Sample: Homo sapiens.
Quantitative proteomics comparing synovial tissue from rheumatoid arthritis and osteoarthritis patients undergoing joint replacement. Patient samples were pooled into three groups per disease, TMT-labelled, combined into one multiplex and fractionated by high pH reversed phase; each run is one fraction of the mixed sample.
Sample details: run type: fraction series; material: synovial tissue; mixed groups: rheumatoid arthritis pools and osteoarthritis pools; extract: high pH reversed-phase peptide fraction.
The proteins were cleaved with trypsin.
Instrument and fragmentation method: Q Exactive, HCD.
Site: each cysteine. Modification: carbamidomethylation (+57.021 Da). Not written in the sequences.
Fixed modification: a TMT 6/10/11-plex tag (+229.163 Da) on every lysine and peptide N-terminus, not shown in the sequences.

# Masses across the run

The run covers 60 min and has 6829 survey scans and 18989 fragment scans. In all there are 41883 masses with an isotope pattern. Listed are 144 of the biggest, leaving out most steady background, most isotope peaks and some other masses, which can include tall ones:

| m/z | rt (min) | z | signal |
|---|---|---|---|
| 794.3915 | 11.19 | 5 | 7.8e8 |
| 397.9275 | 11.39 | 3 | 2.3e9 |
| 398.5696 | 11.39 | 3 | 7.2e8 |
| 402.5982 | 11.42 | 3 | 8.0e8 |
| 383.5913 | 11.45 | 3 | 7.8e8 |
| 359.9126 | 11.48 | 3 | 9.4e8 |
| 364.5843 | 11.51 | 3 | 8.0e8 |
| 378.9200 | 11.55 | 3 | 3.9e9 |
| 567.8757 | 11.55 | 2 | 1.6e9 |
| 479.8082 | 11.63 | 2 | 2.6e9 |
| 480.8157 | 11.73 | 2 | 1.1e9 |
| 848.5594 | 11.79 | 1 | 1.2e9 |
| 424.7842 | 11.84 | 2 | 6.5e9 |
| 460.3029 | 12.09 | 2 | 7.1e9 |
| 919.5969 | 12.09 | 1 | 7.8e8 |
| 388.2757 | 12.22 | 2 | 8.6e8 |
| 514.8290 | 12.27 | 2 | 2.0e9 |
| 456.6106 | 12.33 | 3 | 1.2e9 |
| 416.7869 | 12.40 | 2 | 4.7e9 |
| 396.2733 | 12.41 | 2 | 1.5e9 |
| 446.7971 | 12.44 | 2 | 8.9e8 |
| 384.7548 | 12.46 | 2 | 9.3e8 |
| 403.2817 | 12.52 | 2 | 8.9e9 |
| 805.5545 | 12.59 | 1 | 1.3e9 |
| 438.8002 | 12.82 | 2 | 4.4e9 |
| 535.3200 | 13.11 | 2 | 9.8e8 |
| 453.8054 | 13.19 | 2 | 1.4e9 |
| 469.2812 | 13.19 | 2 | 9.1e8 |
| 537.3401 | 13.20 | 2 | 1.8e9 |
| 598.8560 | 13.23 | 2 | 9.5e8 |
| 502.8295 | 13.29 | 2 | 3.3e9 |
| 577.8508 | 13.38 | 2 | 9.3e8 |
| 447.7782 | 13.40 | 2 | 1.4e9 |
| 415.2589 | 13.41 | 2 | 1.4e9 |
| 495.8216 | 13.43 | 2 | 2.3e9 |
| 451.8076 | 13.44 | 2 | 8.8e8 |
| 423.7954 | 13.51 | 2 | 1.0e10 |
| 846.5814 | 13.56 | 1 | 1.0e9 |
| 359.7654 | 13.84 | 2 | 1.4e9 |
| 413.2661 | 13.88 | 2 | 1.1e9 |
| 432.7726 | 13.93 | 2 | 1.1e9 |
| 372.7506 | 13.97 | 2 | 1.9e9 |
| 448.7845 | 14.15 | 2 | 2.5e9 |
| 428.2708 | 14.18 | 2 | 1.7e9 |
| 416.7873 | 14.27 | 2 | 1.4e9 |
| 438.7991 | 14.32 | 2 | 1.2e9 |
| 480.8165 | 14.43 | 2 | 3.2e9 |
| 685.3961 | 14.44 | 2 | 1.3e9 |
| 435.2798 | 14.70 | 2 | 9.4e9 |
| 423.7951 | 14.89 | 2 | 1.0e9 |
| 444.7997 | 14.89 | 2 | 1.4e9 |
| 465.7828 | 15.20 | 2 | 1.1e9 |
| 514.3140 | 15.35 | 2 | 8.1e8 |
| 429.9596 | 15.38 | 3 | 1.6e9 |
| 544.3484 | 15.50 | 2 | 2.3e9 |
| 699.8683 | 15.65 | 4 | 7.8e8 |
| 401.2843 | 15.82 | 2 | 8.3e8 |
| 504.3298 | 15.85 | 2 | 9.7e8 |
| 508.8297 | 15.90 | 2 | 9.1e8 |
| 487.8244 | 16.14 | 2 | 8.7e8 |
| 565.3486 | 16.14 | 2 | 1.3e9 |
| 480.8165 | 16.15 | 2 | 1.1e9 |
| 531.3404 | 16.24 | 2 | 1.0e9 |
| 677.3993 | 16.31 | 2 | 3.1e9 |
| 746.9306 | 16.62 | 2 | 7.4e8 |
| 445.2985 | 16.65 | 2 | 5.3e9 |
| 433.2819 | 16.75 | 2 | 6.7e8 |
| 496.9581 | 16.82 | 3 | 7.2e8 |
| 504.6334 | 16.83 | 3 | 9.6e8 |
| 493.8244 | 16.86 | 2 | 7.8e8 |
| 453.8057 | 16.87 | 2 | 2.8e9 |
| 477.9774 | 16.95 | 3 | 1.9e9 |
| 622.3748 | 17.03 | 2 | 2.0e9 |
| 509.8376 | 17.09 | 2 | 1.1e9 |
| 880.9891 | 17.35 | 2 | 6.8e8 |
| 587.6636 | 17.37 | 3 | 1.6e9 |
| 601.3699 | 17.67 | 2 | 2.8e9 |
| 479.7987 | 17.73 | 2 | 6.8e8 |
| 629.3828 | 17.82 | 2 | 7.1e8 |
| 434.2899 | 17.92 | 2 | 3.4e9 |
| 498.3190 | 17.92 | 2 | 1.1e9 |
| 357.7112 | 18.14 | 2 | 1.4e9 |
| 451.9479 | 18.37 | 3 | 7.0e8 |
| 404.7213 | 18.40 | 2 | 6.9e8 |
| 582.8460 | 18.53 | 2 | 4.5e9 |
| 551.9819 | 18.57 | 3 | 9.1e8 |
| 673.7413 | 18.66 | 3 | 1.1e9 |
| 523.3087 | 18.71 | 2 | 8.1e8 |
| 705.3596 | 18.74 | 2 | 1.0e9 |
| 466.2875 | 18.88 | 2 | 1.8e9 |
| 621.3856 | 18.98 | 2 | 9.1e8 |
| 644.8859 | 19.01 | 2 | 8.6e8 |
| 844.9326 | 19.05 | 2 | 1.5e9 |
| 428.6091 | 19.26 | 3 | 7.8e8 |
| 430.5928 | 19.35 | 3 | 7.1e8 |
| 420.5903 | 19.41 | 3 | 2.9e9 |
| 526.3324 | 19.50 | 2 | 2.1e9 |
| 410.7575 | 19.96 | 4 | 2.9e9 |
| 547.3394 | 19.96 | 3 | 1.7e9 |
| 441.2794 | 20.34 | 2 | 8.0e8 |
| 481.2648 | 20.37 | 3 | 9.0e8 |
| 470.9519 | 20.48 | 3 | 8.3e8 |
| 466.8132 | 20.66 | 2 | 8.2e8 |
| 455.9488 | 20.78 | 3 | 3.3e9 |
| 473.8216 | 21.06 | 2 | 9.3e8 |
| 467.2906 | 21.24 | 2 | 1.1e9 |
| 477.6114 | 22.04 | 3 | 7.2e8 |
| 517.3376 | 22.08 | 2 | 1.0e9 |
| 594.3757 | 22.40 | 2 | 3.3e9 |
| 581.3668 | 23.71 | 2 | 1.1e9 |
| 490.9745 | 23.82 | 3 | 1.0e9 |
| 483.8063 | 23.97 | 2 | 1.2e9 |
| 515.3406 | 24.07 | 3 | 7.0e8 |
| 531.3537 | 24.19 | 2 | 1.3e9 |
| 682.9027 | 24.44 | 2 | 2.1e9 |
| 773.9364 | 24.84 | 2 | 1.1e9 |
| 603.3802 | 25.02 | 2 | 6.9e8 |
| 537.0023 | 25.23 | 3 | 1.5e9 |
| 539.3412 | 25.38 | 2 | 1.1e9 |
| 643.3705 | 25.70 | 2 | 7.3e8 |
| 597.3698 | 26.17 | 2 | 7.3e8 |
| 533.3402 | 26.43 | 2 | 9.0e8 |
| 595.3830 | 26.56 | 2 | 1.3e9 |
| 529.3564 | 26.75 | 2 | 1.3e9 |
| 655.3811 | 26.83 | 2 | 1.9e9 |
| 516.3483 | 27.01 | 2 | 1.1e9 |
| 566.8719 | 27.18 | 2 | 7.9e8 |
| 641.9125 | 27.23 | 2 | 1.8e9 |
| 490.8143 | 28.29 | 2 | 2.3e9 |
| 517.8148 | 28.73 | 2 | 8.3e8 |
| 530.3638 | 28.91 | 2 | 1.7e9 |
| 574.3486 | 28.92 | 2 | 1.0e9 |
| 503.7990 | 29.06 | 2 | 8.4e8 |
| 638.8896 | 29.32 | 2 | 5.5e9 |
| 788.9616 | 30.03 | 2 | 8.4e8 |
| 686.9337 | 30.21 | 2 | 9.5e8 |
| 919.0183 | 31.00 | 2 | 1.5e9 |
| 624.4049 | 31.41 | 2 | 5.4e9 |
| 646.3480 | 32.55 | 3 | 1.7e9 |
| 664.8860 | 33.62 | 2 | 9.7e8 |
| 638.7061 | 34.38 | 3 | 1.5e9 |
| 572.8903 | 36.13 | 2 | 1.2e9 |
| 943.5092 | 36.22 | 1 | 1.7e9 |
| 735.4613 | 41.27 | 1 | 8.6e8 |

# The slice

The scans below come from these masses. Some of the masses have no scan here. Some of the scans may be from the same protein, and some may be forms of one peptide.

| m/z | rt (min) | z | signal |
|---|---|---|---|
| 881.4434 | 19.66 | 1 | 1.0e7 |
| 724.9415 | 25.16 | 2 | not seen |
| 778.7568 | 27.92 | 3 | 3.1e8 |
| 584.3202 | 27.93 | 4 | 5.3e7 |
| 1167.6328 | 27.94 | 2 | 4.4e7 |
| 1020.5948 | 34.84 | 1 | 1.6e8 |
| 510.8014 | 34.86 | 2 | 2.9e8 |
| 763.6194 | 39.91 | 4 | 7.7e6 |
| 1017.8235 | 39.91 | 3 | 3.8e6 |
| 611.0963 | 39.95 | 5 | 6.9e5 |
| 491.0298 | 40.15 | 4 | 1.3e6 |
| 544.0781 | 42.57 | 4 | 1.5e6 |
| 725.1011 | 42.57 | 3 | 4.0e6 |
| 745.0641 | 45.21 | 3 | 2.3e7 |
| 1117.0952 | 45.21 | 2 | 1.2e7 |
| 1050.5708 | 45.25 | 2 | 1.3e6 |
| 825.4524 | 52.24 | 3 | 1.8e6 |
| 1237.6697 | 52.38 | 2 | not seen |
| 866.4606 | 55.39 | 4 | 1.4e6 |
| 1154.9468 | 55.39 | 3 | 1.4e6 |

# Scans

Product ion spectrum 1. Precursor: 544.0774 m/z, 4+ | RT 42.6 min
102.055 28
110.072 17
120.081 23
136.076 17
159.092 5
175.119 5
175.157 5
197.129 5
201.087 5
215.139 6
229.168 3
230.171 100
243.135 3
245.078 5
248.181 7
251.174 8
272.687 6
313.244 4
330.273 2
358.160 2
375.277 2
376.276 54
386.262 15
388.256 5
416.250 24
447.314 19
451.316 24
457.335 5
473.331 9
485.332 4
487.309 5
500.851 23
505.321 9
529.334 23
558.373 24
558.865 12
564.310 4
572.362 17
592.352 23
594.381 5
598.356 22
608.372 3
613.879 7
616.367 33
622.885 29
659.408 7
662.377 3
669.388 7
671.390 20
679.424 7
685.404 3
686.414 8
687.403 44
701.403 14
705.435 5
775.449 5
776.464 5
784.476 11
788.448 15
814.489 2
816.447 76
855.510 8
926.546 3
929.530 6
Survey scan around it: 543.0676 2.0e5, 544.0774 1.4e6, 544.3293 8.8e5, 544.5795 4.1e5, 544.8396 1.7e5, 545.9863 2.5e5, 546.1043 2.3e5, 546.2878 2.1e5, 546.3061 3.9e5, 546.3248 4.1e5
Identified fragments: 376.276 y1 | 447.314 y2 | 272.687 y3++ | 451.316 y4++ | 500.851 y5++ | 622.885 y7++ | 679.424 y8++ | 416.250 b1 | 529.334 b2 | 616.367 b3 | 687.403 b4 | 816.447 b5 | 929.530 b6 | 613.879 y7-H2O++ | 598.356 b3-H2O | 669.388 b4-H2O | 388.256 a1 | 659.408 a4 | 788.448 a5 | 201.087 int AE | 215.139 int EI-CO | 243.135 int EI | 245.078 int ED | 358.160 int IED | 457.335 int VK | 572.362 int DVK | 701.403 int EDVK | 102.055 immonium E | 159.092 immonium W | 230.171 cleaved tag
ID: WLSAEIEDVKPAK (confidence 99%)

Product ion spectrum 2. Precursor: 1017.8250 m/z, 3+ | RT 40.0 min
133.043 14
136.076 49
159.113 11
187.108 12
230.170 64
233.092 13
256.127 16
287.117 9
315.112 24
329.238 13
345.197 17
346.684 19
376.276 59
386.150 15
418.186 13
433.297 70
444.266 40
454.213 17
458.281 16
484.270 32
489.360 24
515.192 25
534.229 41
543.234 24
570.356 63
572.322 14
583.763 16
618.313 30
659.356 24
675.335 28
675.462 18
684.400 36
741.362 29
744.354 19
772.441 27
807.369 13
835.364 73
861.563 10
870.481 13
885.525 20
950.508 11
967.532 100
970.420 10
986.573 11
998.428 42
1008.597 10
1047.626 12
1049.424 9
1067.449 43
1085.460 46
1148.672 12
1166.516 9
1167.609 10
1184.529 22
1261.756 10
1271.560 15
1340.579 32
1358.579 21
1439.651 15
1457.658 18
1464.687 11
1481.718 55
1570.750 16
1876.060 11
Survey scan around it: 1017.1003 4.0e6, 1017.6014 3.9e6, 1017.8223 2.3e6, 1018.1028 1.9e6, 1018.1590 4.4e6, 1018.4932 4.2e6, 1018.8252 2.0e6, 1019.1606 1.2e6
Identified fragments: 376.276 y1 | 433.297 y2 | 570.356 y3 | 684.400 y4 | 870.481 y5 | 967.532 y6 | 484.270 y6++ | 1167.609 y8 | 1481.718 y11 | 741.362 y11++ | 345.197 b1 | 458.281 b2 | 618.313 b3 | 675.335 b4 | 835.364 b5 | 998.428 b6 | 1085.460 b7 | 1184.529 b8 | 1271.560 b9 | 1457.658 b11 | 1570.750 b12 | 950.508 y6-NH3 | 1464.687 y11-NH3 | 1067.449 b7-H2O | 1166.516 b8-H2O | 1340.579 b10-H2O | 1439.651 b11-H2O | 807.369 a5 | 159.113 int SV-CO | 187.108 int SV | 315.112 int PGC | 386.150 int PGCA | 515.192 int PGCAE | 133.043 immonium C(cam) | 136.076 immonium Y | 230.170 cleaved tag
ID: DLCGCYSVSSVLPGCAEPWNHGK (confidence 99%)
Probably co-isolated: VDQSILTGESVSVIK/2 at m/z 1017.10, with 444.266 b2 | 489.360 y2 | 572.322 b3 | 659.356 b4 | 675.462 y4 | 772.441 b5 | 861.563 y6 | 885.525 b6 | 986.573 b7 | 1047.626 y8 | 1148.672 y9 | 1261.756 y10

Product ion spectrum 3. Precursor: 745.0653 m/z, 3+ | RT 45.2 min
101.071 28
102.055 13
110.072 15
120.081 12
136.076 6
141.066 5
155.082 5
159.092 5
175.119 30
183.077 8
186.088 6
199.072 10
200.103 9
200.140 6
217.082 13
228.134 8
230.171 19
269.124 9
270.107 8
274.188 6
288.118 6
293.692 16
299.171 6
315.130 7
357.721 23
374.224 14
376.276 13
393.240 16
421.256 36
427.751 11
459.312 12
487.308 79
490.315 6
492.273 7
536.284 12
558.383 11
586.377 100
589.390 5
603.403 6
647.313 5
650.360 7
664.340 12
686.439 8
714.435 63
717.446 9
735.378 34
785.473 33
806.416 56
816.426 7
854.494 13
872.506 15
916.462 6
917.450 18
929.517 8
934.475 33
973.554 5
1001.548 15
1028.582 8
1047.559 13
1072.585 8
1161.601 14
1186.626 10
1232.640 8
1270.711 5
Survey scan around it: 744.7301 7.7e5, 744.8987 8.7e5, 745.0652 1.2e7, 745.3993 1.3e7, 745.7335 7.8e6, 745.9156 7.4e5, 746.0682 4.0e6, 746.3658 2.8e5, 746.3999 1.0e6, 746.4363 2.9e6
Identified fragments: 175.119 y1 | 274.188 y2 | 421.256 y3 | 536.284 y4 | 664.340 y5 | 735.378 y6 | 806.416 y7 | 934.475 y8 | 1047.559 y9 | 1161.601 y10 | 1232.640 y11 | 374.224 b2 | 487.308 b3 | 586.377 b4 | 714.435 b5 | 785.473 b6 | 872.506 b7 | 1001.548 b8 | 1072.585 b9 | 1186.626 b10 | 647.313 y5-NH3 | 916.462 y8-H2O | 917.450 y8-NH3 | 854.494 b7-H2O | 459.312 a3 | 558.383 a4 | 686.439 a5 | 973.554 a8 | 186.088 int AN | 199.072 int SE-H2O | 200.103 int QA | 200.140 int VQ-CO | 217.082 int SE | 228.134 int VQ | 270.107 int ASE-H2O | 288.118 int ASE | 299.171 int VQA | 315.130 int EAN | 101.071 immonium Q | 102.055 immonium E | 120.081 immonium F | 230.171 cleaved tag
ID: GSLVQASEANLQAAQDFVR (confidence 99%)

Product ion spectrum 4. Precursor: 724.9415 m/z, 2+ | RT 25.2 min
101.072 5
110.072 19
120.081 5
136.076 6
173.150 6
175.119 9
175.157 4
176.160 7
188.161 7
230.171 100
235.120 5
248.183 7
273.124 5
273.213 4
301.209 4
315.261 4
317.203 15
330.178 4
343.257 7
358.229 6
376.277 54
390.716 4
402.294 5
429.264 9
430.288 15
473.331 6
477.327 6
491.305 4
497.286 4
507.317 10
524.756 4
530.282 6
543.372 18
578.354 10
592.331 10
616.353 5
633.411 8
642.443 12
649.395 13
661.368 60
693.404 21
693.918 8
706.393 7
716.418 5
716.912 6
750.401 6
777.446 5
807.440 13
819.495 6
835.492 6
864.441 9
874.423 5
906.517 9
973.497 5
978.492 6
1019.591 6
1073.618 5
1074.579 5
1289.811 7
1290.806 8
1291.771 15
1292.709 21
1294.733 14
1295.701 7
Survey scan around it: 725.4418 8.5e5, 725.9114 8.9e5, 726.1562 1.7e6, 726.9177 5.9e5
Identified fragments: 376.277 y1 | 491.305 y2 | 706.393 y4 | 807.440 y5 | 906.517 y6 | 1019.591 y7 | 317.203 b1 | 430.288 b2 | 543.372 b3 | 642.443 b4 | 1073.618 b8 | 402.294 a2 | 716.418 prec-NH3++ | 101.072 immonium Q | 230.171 cleaved tag
ID: SILVTSQDK (confidence 99%)

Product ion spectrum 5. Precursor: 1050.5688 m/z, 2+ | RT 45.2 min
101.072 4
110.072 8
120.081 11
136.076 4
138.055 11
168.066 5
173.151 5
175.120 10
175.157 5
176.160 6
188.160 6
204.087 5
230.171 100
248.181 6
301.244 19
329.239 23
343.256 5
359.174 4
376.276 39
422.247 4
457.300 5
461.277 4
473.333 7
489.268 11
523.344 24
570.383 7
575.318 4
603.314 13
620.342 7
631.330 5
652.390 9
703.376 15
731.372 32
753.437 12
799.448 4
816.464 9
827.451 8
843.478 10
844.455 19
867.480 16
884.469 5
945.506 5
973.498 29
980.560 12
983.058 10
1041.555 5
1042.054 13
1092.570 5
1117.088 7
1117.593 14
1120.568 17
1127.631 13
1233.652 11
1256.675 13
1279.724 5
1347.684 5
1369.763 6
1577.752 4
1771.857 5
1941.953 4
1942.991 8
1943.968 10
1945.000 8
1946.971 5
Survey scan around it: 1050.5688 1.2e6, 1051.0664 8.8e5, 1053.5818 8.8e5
Identified fragments: 376.276 y1 | 523.344 y2 | 652.390 y3 | 753.437 y4 | 867.480 y5 | 980.560 y6 | 1127.631 y7 | 1256.675 y8 | 1369.763 y9 | 329.239 b1 | 489.268 b2 | 603.314 b3 | 731.372 b4 | 844.455 b5 | 973.498 b6 | 1120.568 b7 | 1233.652 b8 | 1347.684 b9 | 301.244 a1 | 461.277 a2 | 575.318 a3 | 703.376 a4 | 816.464 a5 | 945.506 a6 | 1092.570 a7 | 1041.555 prec-H2O++ | 1042.054 prec-NH3++ | 101.072 immonium Q | 120.081 immonium F | 230.171 cleaved tag
ID: VCNQIEFLNTEFK (confidence 99%)

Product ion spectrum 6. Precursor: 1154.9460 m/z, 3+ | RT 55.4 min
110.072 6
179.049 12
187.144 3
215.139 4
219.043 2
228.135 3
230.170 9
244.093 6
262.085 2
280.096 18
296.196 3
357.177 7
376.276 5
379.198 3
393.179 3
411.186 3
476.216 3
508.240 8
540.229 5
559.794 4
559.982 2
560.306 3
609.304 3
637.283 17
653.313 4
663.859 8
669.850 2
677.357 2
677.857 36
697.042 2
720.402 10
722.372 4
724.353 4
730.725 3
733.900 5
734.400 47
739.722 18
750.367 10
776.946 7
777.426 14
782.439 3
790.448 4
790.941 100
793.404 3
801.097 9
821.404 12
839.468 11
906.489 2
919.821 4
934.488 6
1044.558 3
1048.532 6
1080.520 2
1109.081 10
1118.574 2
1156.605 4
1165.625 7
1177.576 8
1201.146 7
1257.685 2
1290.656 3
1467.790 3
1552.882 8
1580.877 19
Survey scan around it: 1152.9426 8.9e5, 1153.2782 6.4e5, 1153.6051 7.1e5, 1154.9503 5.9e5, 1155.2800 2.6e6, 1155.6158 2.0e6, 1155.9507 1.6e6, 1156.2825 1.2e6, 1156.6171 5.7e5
Identified fragments: 179.049 y1 | 280.096 y2 | 393.179 y3 | 1118.574 b8 | 559.794 b8++ | 677.857 b10++ | 1467.790 b11 | 734.400 b11++ | 1580.877 b12 | 790.941 b12++ | 839.468 b13++ | 1044.558 b17++ | 1109.081 b18++ | 1165.625 b19++ | 1201.146 b20++ | 1257.685 b21++ | 262.085 y2-H2O | 476.216 y4-H2O | 1552.882 a12 | 187.144 int TL-CO | 215.139 int TL | 228.135 int LN | 244.093 int NE | 357.177 int LNE | 379.198 int PPPS | 411.186 int PPSE | 508.240 int PPPSE | 540.229 int PPSEE | 637.283 int PPPSEE | 653.313 int PPSEEL | 110.072 immonium H | 230.170 cleaved tag
ID: SGNTFRPEVHLLPPPSEELALNELVTLTC (confidence 90%)

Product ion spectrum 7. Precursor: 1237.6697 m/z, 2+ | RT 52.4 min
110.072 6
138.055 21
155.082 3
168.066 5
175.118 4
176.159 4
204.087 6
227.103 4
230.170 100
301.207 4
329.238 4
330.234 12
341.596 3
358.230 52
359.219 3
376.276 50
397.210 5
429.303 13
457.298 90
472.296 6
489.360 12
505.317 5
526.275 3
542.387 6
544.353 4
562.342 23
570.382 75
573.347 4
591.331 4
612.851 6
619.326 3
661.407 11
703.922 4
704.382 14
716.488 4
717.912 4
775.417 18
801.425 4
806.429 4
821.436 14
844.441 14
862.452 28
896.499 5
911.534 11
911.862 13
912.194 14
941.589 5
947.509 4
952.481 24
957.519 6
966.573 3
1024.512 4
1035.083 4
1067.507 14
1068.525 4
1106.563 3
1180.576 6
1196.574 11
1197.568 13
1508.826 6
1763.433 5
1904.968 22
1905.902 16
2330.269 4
Identified fragments: 376.276 y1 | 505.317 y2 | 562.342 y3 | 661.407 y4 | 821.436 y5 | 952.481 y6 | 1067.507 y7 | 1904.968 y15 | 358.230 b1 | 457.298 b2 | 570.382 b3 | 966.573 b7 | 330.234 a1 | 429.303 a2 | 542.387 a3 | 155.082 int PG | 397.210 int PGLE | 230.170 cleaved tag
ID: QVIPGLEQSLLDMCVGEK (confidence 99%)

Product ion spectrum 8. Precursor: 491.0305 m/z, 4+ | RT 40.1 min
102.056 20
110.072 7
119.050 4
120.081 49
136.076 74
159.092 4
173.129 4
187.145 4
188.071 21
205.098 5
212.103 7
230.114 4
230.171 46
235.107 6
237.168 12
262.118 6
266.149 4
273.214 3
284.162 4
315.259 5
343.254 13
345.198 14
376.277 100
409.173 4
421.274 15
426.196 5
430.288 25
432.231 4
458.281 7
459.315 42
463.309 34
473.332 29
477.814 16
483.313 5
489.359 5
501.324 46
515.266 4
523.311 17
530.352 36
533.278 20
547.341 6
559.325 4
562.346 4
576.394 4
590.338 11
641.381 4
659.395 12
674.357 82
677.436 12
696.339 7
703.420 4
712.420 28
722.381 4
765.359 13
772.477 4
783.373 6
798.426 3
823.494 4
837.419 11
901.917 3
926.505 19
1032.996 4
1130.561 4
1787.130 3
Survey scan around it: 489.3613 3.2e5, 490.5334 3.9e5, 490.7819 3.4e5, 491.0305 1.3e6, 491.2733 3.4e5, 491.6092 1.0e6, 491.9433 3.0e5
Identified fragments: 376.277 y1 | 463.309 y2 | 576.394 y3 | 677.436 y4 | 345.198 b1 | 432.231 b2 | 533.278 b3 | 696.339 b4 | 783.373 b5 | 515.266 b3-H2O | 765.359 b5-H2O | 136.076 immonium Y | 230.171 cleaved tag
ID: DSTYSLSSTLTLSK (confidence 90%)

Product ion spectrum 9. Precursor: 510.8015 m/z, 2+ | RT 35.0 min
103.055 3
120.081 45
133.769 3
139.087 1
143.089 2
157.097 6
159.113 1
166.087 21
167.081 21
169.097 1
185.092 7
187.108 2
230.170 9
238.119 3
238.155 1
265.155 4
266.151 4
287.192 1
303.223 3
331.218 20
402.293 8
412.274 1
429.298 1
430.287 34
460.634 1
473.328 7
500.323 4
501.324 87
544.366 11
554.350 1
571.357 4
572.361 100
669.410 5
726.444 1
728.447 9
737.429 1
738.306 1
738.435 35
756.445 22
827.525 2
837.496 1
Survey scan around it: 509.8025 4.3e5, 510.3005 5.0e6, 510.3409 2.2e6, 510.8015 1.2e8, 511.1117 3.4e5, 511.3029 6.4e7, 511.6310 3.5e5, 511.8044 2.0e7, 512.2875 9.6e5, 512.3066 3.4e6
Identified fragments: 166.087 y1 | 265.155 y2 | 331.218 b1 | 430.287 b2 | 501.324 b3 | 572.361 b4 | 669.410 b5 | 756.445 b6 | 412.274 b2-H2O | 554.350 b4-H2O | 738.435 b6-H2O | 303.223 a1 | 402.293 a2 | 473.328 a3 | 544.366 a4 | 728.447 a6 | 157.097 int PS-CO | 159.113 int SV-CO | 167.081 int PS-H2O | 169.097 int AP | 185.092 int PS | 187.108 int SV | 120.081 immonium F | 230.170 cleaved tag
ID: TVAAPSVF (confidence 99%)

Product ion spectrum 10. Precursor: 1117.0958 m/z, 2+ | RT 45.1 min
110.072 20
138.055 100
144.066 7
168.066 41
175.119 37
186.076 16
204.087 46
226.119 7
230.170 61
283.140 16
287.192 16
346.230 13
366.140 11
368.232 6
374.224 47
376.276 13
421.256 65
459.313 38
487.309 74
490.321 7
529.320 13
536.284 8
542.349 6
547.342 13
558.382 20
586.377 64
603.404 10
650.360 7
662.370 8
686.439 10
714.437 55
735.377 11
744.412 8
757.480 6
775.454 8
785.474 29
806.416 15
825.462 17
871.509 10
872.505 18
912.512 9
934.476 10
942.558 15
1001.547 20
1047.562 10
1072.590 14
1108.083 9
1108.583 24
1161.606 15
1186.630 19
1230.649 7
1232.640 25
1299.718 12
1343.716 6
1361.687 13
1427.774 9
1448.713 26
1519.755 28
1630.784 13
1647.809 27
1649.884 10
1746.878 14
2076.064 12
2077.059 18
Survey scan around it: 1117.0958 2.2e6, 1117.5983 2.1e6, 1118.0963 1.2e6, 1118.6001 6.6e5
The same neutral mass as scan 3, in a different charge state and at about the same time. Shared peaks include that scan's y3, y4, y6, y7, y8, y9, y10 and y11.
Identified fragments: 175.119 y1 | 421.256 y3 | 536.284 y4 | 735.377 y6 | 806.416 y7 | 934.476 y8 | 1047.562 y9 | 1161.606 y10 | 1232.640 y11 | 1361.687 y12 | 1448.713 y13 | 1519.755 y14 | 1647.809 y15 | 1746.878 y16 | 287.192 b1 | 374.224 b2 | 487.309 b3 | 586.377 b4 | 714.437 b5 | 785.474 b6 | 872.505 b7 | 1001.547 b8 | 1072.590 b9 | 1186.630 b10 | 1299.718 b11 | 1427.774 b12 | 1630.784 y15-NH3 | 346.230 a2 | 459.313 a3 | 558.382 a4 | 686.439 a5 | 757.480 a6 | 1108.083 prec-H2O++ | 1108.583 prec-NH3++ | 230.170 cleaved tag
ID: GSLVQASEANLQAAQDFVR (confidence 99%)

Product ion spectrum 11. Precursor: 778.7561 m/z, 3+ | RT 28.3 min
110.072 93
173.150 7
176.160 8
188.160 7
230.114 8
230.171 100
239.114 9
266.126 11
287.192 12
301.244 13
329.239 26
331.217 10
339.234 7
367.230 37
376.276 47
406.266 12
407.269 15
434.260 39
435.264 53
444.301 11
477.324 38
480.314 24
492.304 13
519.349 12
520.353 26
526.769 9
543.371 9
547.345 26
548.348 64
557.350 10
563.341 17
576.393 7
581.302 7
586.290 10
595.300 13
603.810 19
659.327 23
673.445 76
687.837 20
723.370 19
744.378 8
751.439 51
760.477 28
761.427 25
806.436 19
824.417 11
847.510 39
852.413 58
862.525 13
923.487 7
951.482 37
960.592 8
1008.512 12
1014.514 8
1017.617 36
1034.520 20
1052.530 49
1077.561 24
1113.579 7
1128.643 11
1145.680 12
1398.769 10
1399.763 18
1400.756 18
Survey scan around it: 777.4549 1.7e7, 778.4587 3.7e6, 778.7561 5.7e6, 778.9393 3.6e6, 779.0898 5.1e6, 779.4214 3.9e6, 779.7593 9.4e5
Identified fragments: 376.276 y1 | 477.324 y2 | 576.393 y3 | 673.445 y4 | 760.477 y5 | 847.510 y6 | 960.592 y7 | 1017.617 y8 | 1145.680 y9 | 329.239 b1 | 492.304 b2 | 563.341 b3 | 723.370 b4 | 852.413 b5 | 951.482 b6 | 1052.530 b7 | 595.300 b8++ | 659.327 b9++ | 687.837 b10++ | 744.378 b11++ | 1128.643 y9-NH3 | 1034.520 b7-H2O | 586.290 b8-H2O++ | 301.244 a1 | 824.417 a5 | 923.487 a6 | 239.114 int TH | 266.126 int HQ | 110.072 immonium H | 230.171 cleaved tag
ID: VYACEVTHQGLSSPVTK (confidence 99%)

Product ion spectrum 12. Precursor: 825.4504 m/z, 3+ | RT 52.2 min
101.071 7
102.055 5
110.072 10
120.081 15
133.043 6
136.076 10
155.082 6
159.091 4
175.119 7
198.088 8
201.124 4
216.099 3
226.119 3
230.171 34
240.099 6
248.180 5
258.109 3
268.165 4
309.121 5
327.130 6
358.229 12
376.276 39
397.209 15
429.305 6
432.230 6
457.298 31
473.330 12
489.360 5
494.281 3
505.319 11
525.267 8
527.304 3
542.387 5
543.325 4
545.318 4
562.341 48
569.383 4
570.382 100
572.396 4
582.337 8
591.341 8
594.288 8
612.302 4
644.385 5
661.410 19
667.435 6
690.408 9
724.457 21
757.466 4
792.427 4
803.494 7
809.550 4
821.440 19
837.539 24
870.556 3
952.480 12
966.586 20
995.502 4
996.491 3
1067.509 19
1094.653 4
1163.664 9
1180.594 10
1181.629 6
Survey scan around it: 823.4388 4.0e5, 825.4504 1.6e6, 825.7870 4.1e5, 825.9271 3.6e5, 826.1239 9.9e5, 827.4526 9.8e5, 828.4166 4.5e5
The same neutral mass as scan 7, in a different charge state and at about the same time. Recurring here: that scan's b7, y1, y2, y3, y4, y5, y6 and y7.
Identified fragments: 376.276 y1 | 505.319 y2 | 562.341 y3 | 661.410 y4 | 821.440 y5 | 952.480 y6 | 1067.509 y7 | 1180.594 y8 | 358.229 b1 | 457.298 b2 | 570.382 b3 | 667.435 b4 | 724.457 b5 | 837.539 b6 | 966.586 b7 | 545.318 y3-NH3 | 644.385 y4-NH3 | 1163.664 b9-H2O | 429.305 a2 | 542.387 a3 | 809.550 a6 | 155.082 int PG | 198.088 int QS-H2O | 201.124 int SL | 216.099 int QS | 240.099 int EQ-H2O | 258.109 int EQ | 268.165 int IPG | 397.209 int PGLE | 525.267 int PGLEQ | 612.302 int PGLEQS | 101.071 immonium Q | 102.055 immonium E | 133.043 immonium C(cam) | 230.171 cleaved tag
ID: QVIPGLEQSLLDMCVGEK (confidence 99%)

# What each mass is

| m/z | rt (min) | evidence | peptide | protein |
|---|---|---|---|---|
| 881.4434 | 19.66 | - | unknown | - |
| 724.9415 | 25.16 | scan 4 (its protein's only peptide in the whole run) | SILVTSQDK | RALGDS (or a close relative) (rests on one peptide) |
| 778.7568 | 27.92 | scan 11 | VYACEVTHQGLSSPVTK | IGKC (or a close relative) |
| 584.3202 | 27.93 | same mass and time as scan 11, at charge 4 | VYACEVTHQGLSSPVTK | IGKC (or a close relative) |
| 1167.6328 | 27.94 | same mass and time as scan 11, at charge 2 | VYACEVTHQGLSSPVTK | IGKC (or a close relative) |
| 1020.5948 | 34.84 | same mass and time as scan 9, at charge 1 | TVAAPSVF | IGKC (or a close relative) |
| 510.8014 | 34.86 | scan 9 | TVAAPSVF | IGKC (or a close relative) |
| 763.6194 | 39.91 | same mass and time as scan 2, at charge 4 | DLCGCYSVSSVLPGCAEPWNHGK | IGHA1 |
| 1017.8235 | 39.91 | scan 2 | DLCGCYSVSSVLPGCAEPWNHGK | IGHA1 |
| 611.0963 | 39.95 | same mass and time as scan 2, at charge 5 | DLCGCYSVSSVLPGCAEPWNHGK | IGHA1 |
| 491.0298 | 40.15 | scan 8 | DSTYSLSSTLTLSK | IGKC (or a close relative) |
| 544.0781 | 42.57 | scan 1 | WLSAEIEDVKPAK | NDUFA9 |
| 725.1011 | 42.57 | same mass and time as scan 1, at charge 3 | WLSAEIEDVKPAK | NDUFA9 |
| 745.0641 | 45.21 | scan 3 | GSLVQASEANLQAAQDFVR | ITIH1 |
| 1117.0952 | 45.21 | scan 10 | GSLVQASEANLQAAQDFVR | ITIH1 |
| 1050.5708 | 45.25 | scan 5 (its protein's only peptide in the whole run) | VCNQIEFLNTEFK | IFIT3 (rests on one peptide) |
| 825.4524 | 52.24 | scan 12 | QVIPGLEQSLLDMCVGEK | FKBP11 |
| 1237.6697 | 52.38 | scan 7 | QVIPGLEQSLLDMCVGEK | FKBP11 |
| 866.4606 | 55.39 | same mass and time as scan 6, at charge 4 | SGNTFRPEVHLLPPPSEELALNELVTLTC | IGHA1 (or a close relative) |
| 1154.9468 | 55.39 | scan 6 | SGNTFRPEVHLLPPPSEELALNELVTLTC | IGHA1 (or a close relative) |

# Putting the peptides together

- Scans 2 and 6: 2 peptides of Immunoglobulin heavy constant alpha 1 (IGHA1, P01876). These scans cover residues 178-200 and 222-250 of its 398 residues. 1 of the peptides could also come from a close relative.
- Scans 8, 9 and 11: 3 peptides of Immunoglobulin kappa constant (IGKC, P01834). These scans cover residues 2-9, 63-76 and 84-100 of its 107 residues. Each could also come from a close relative.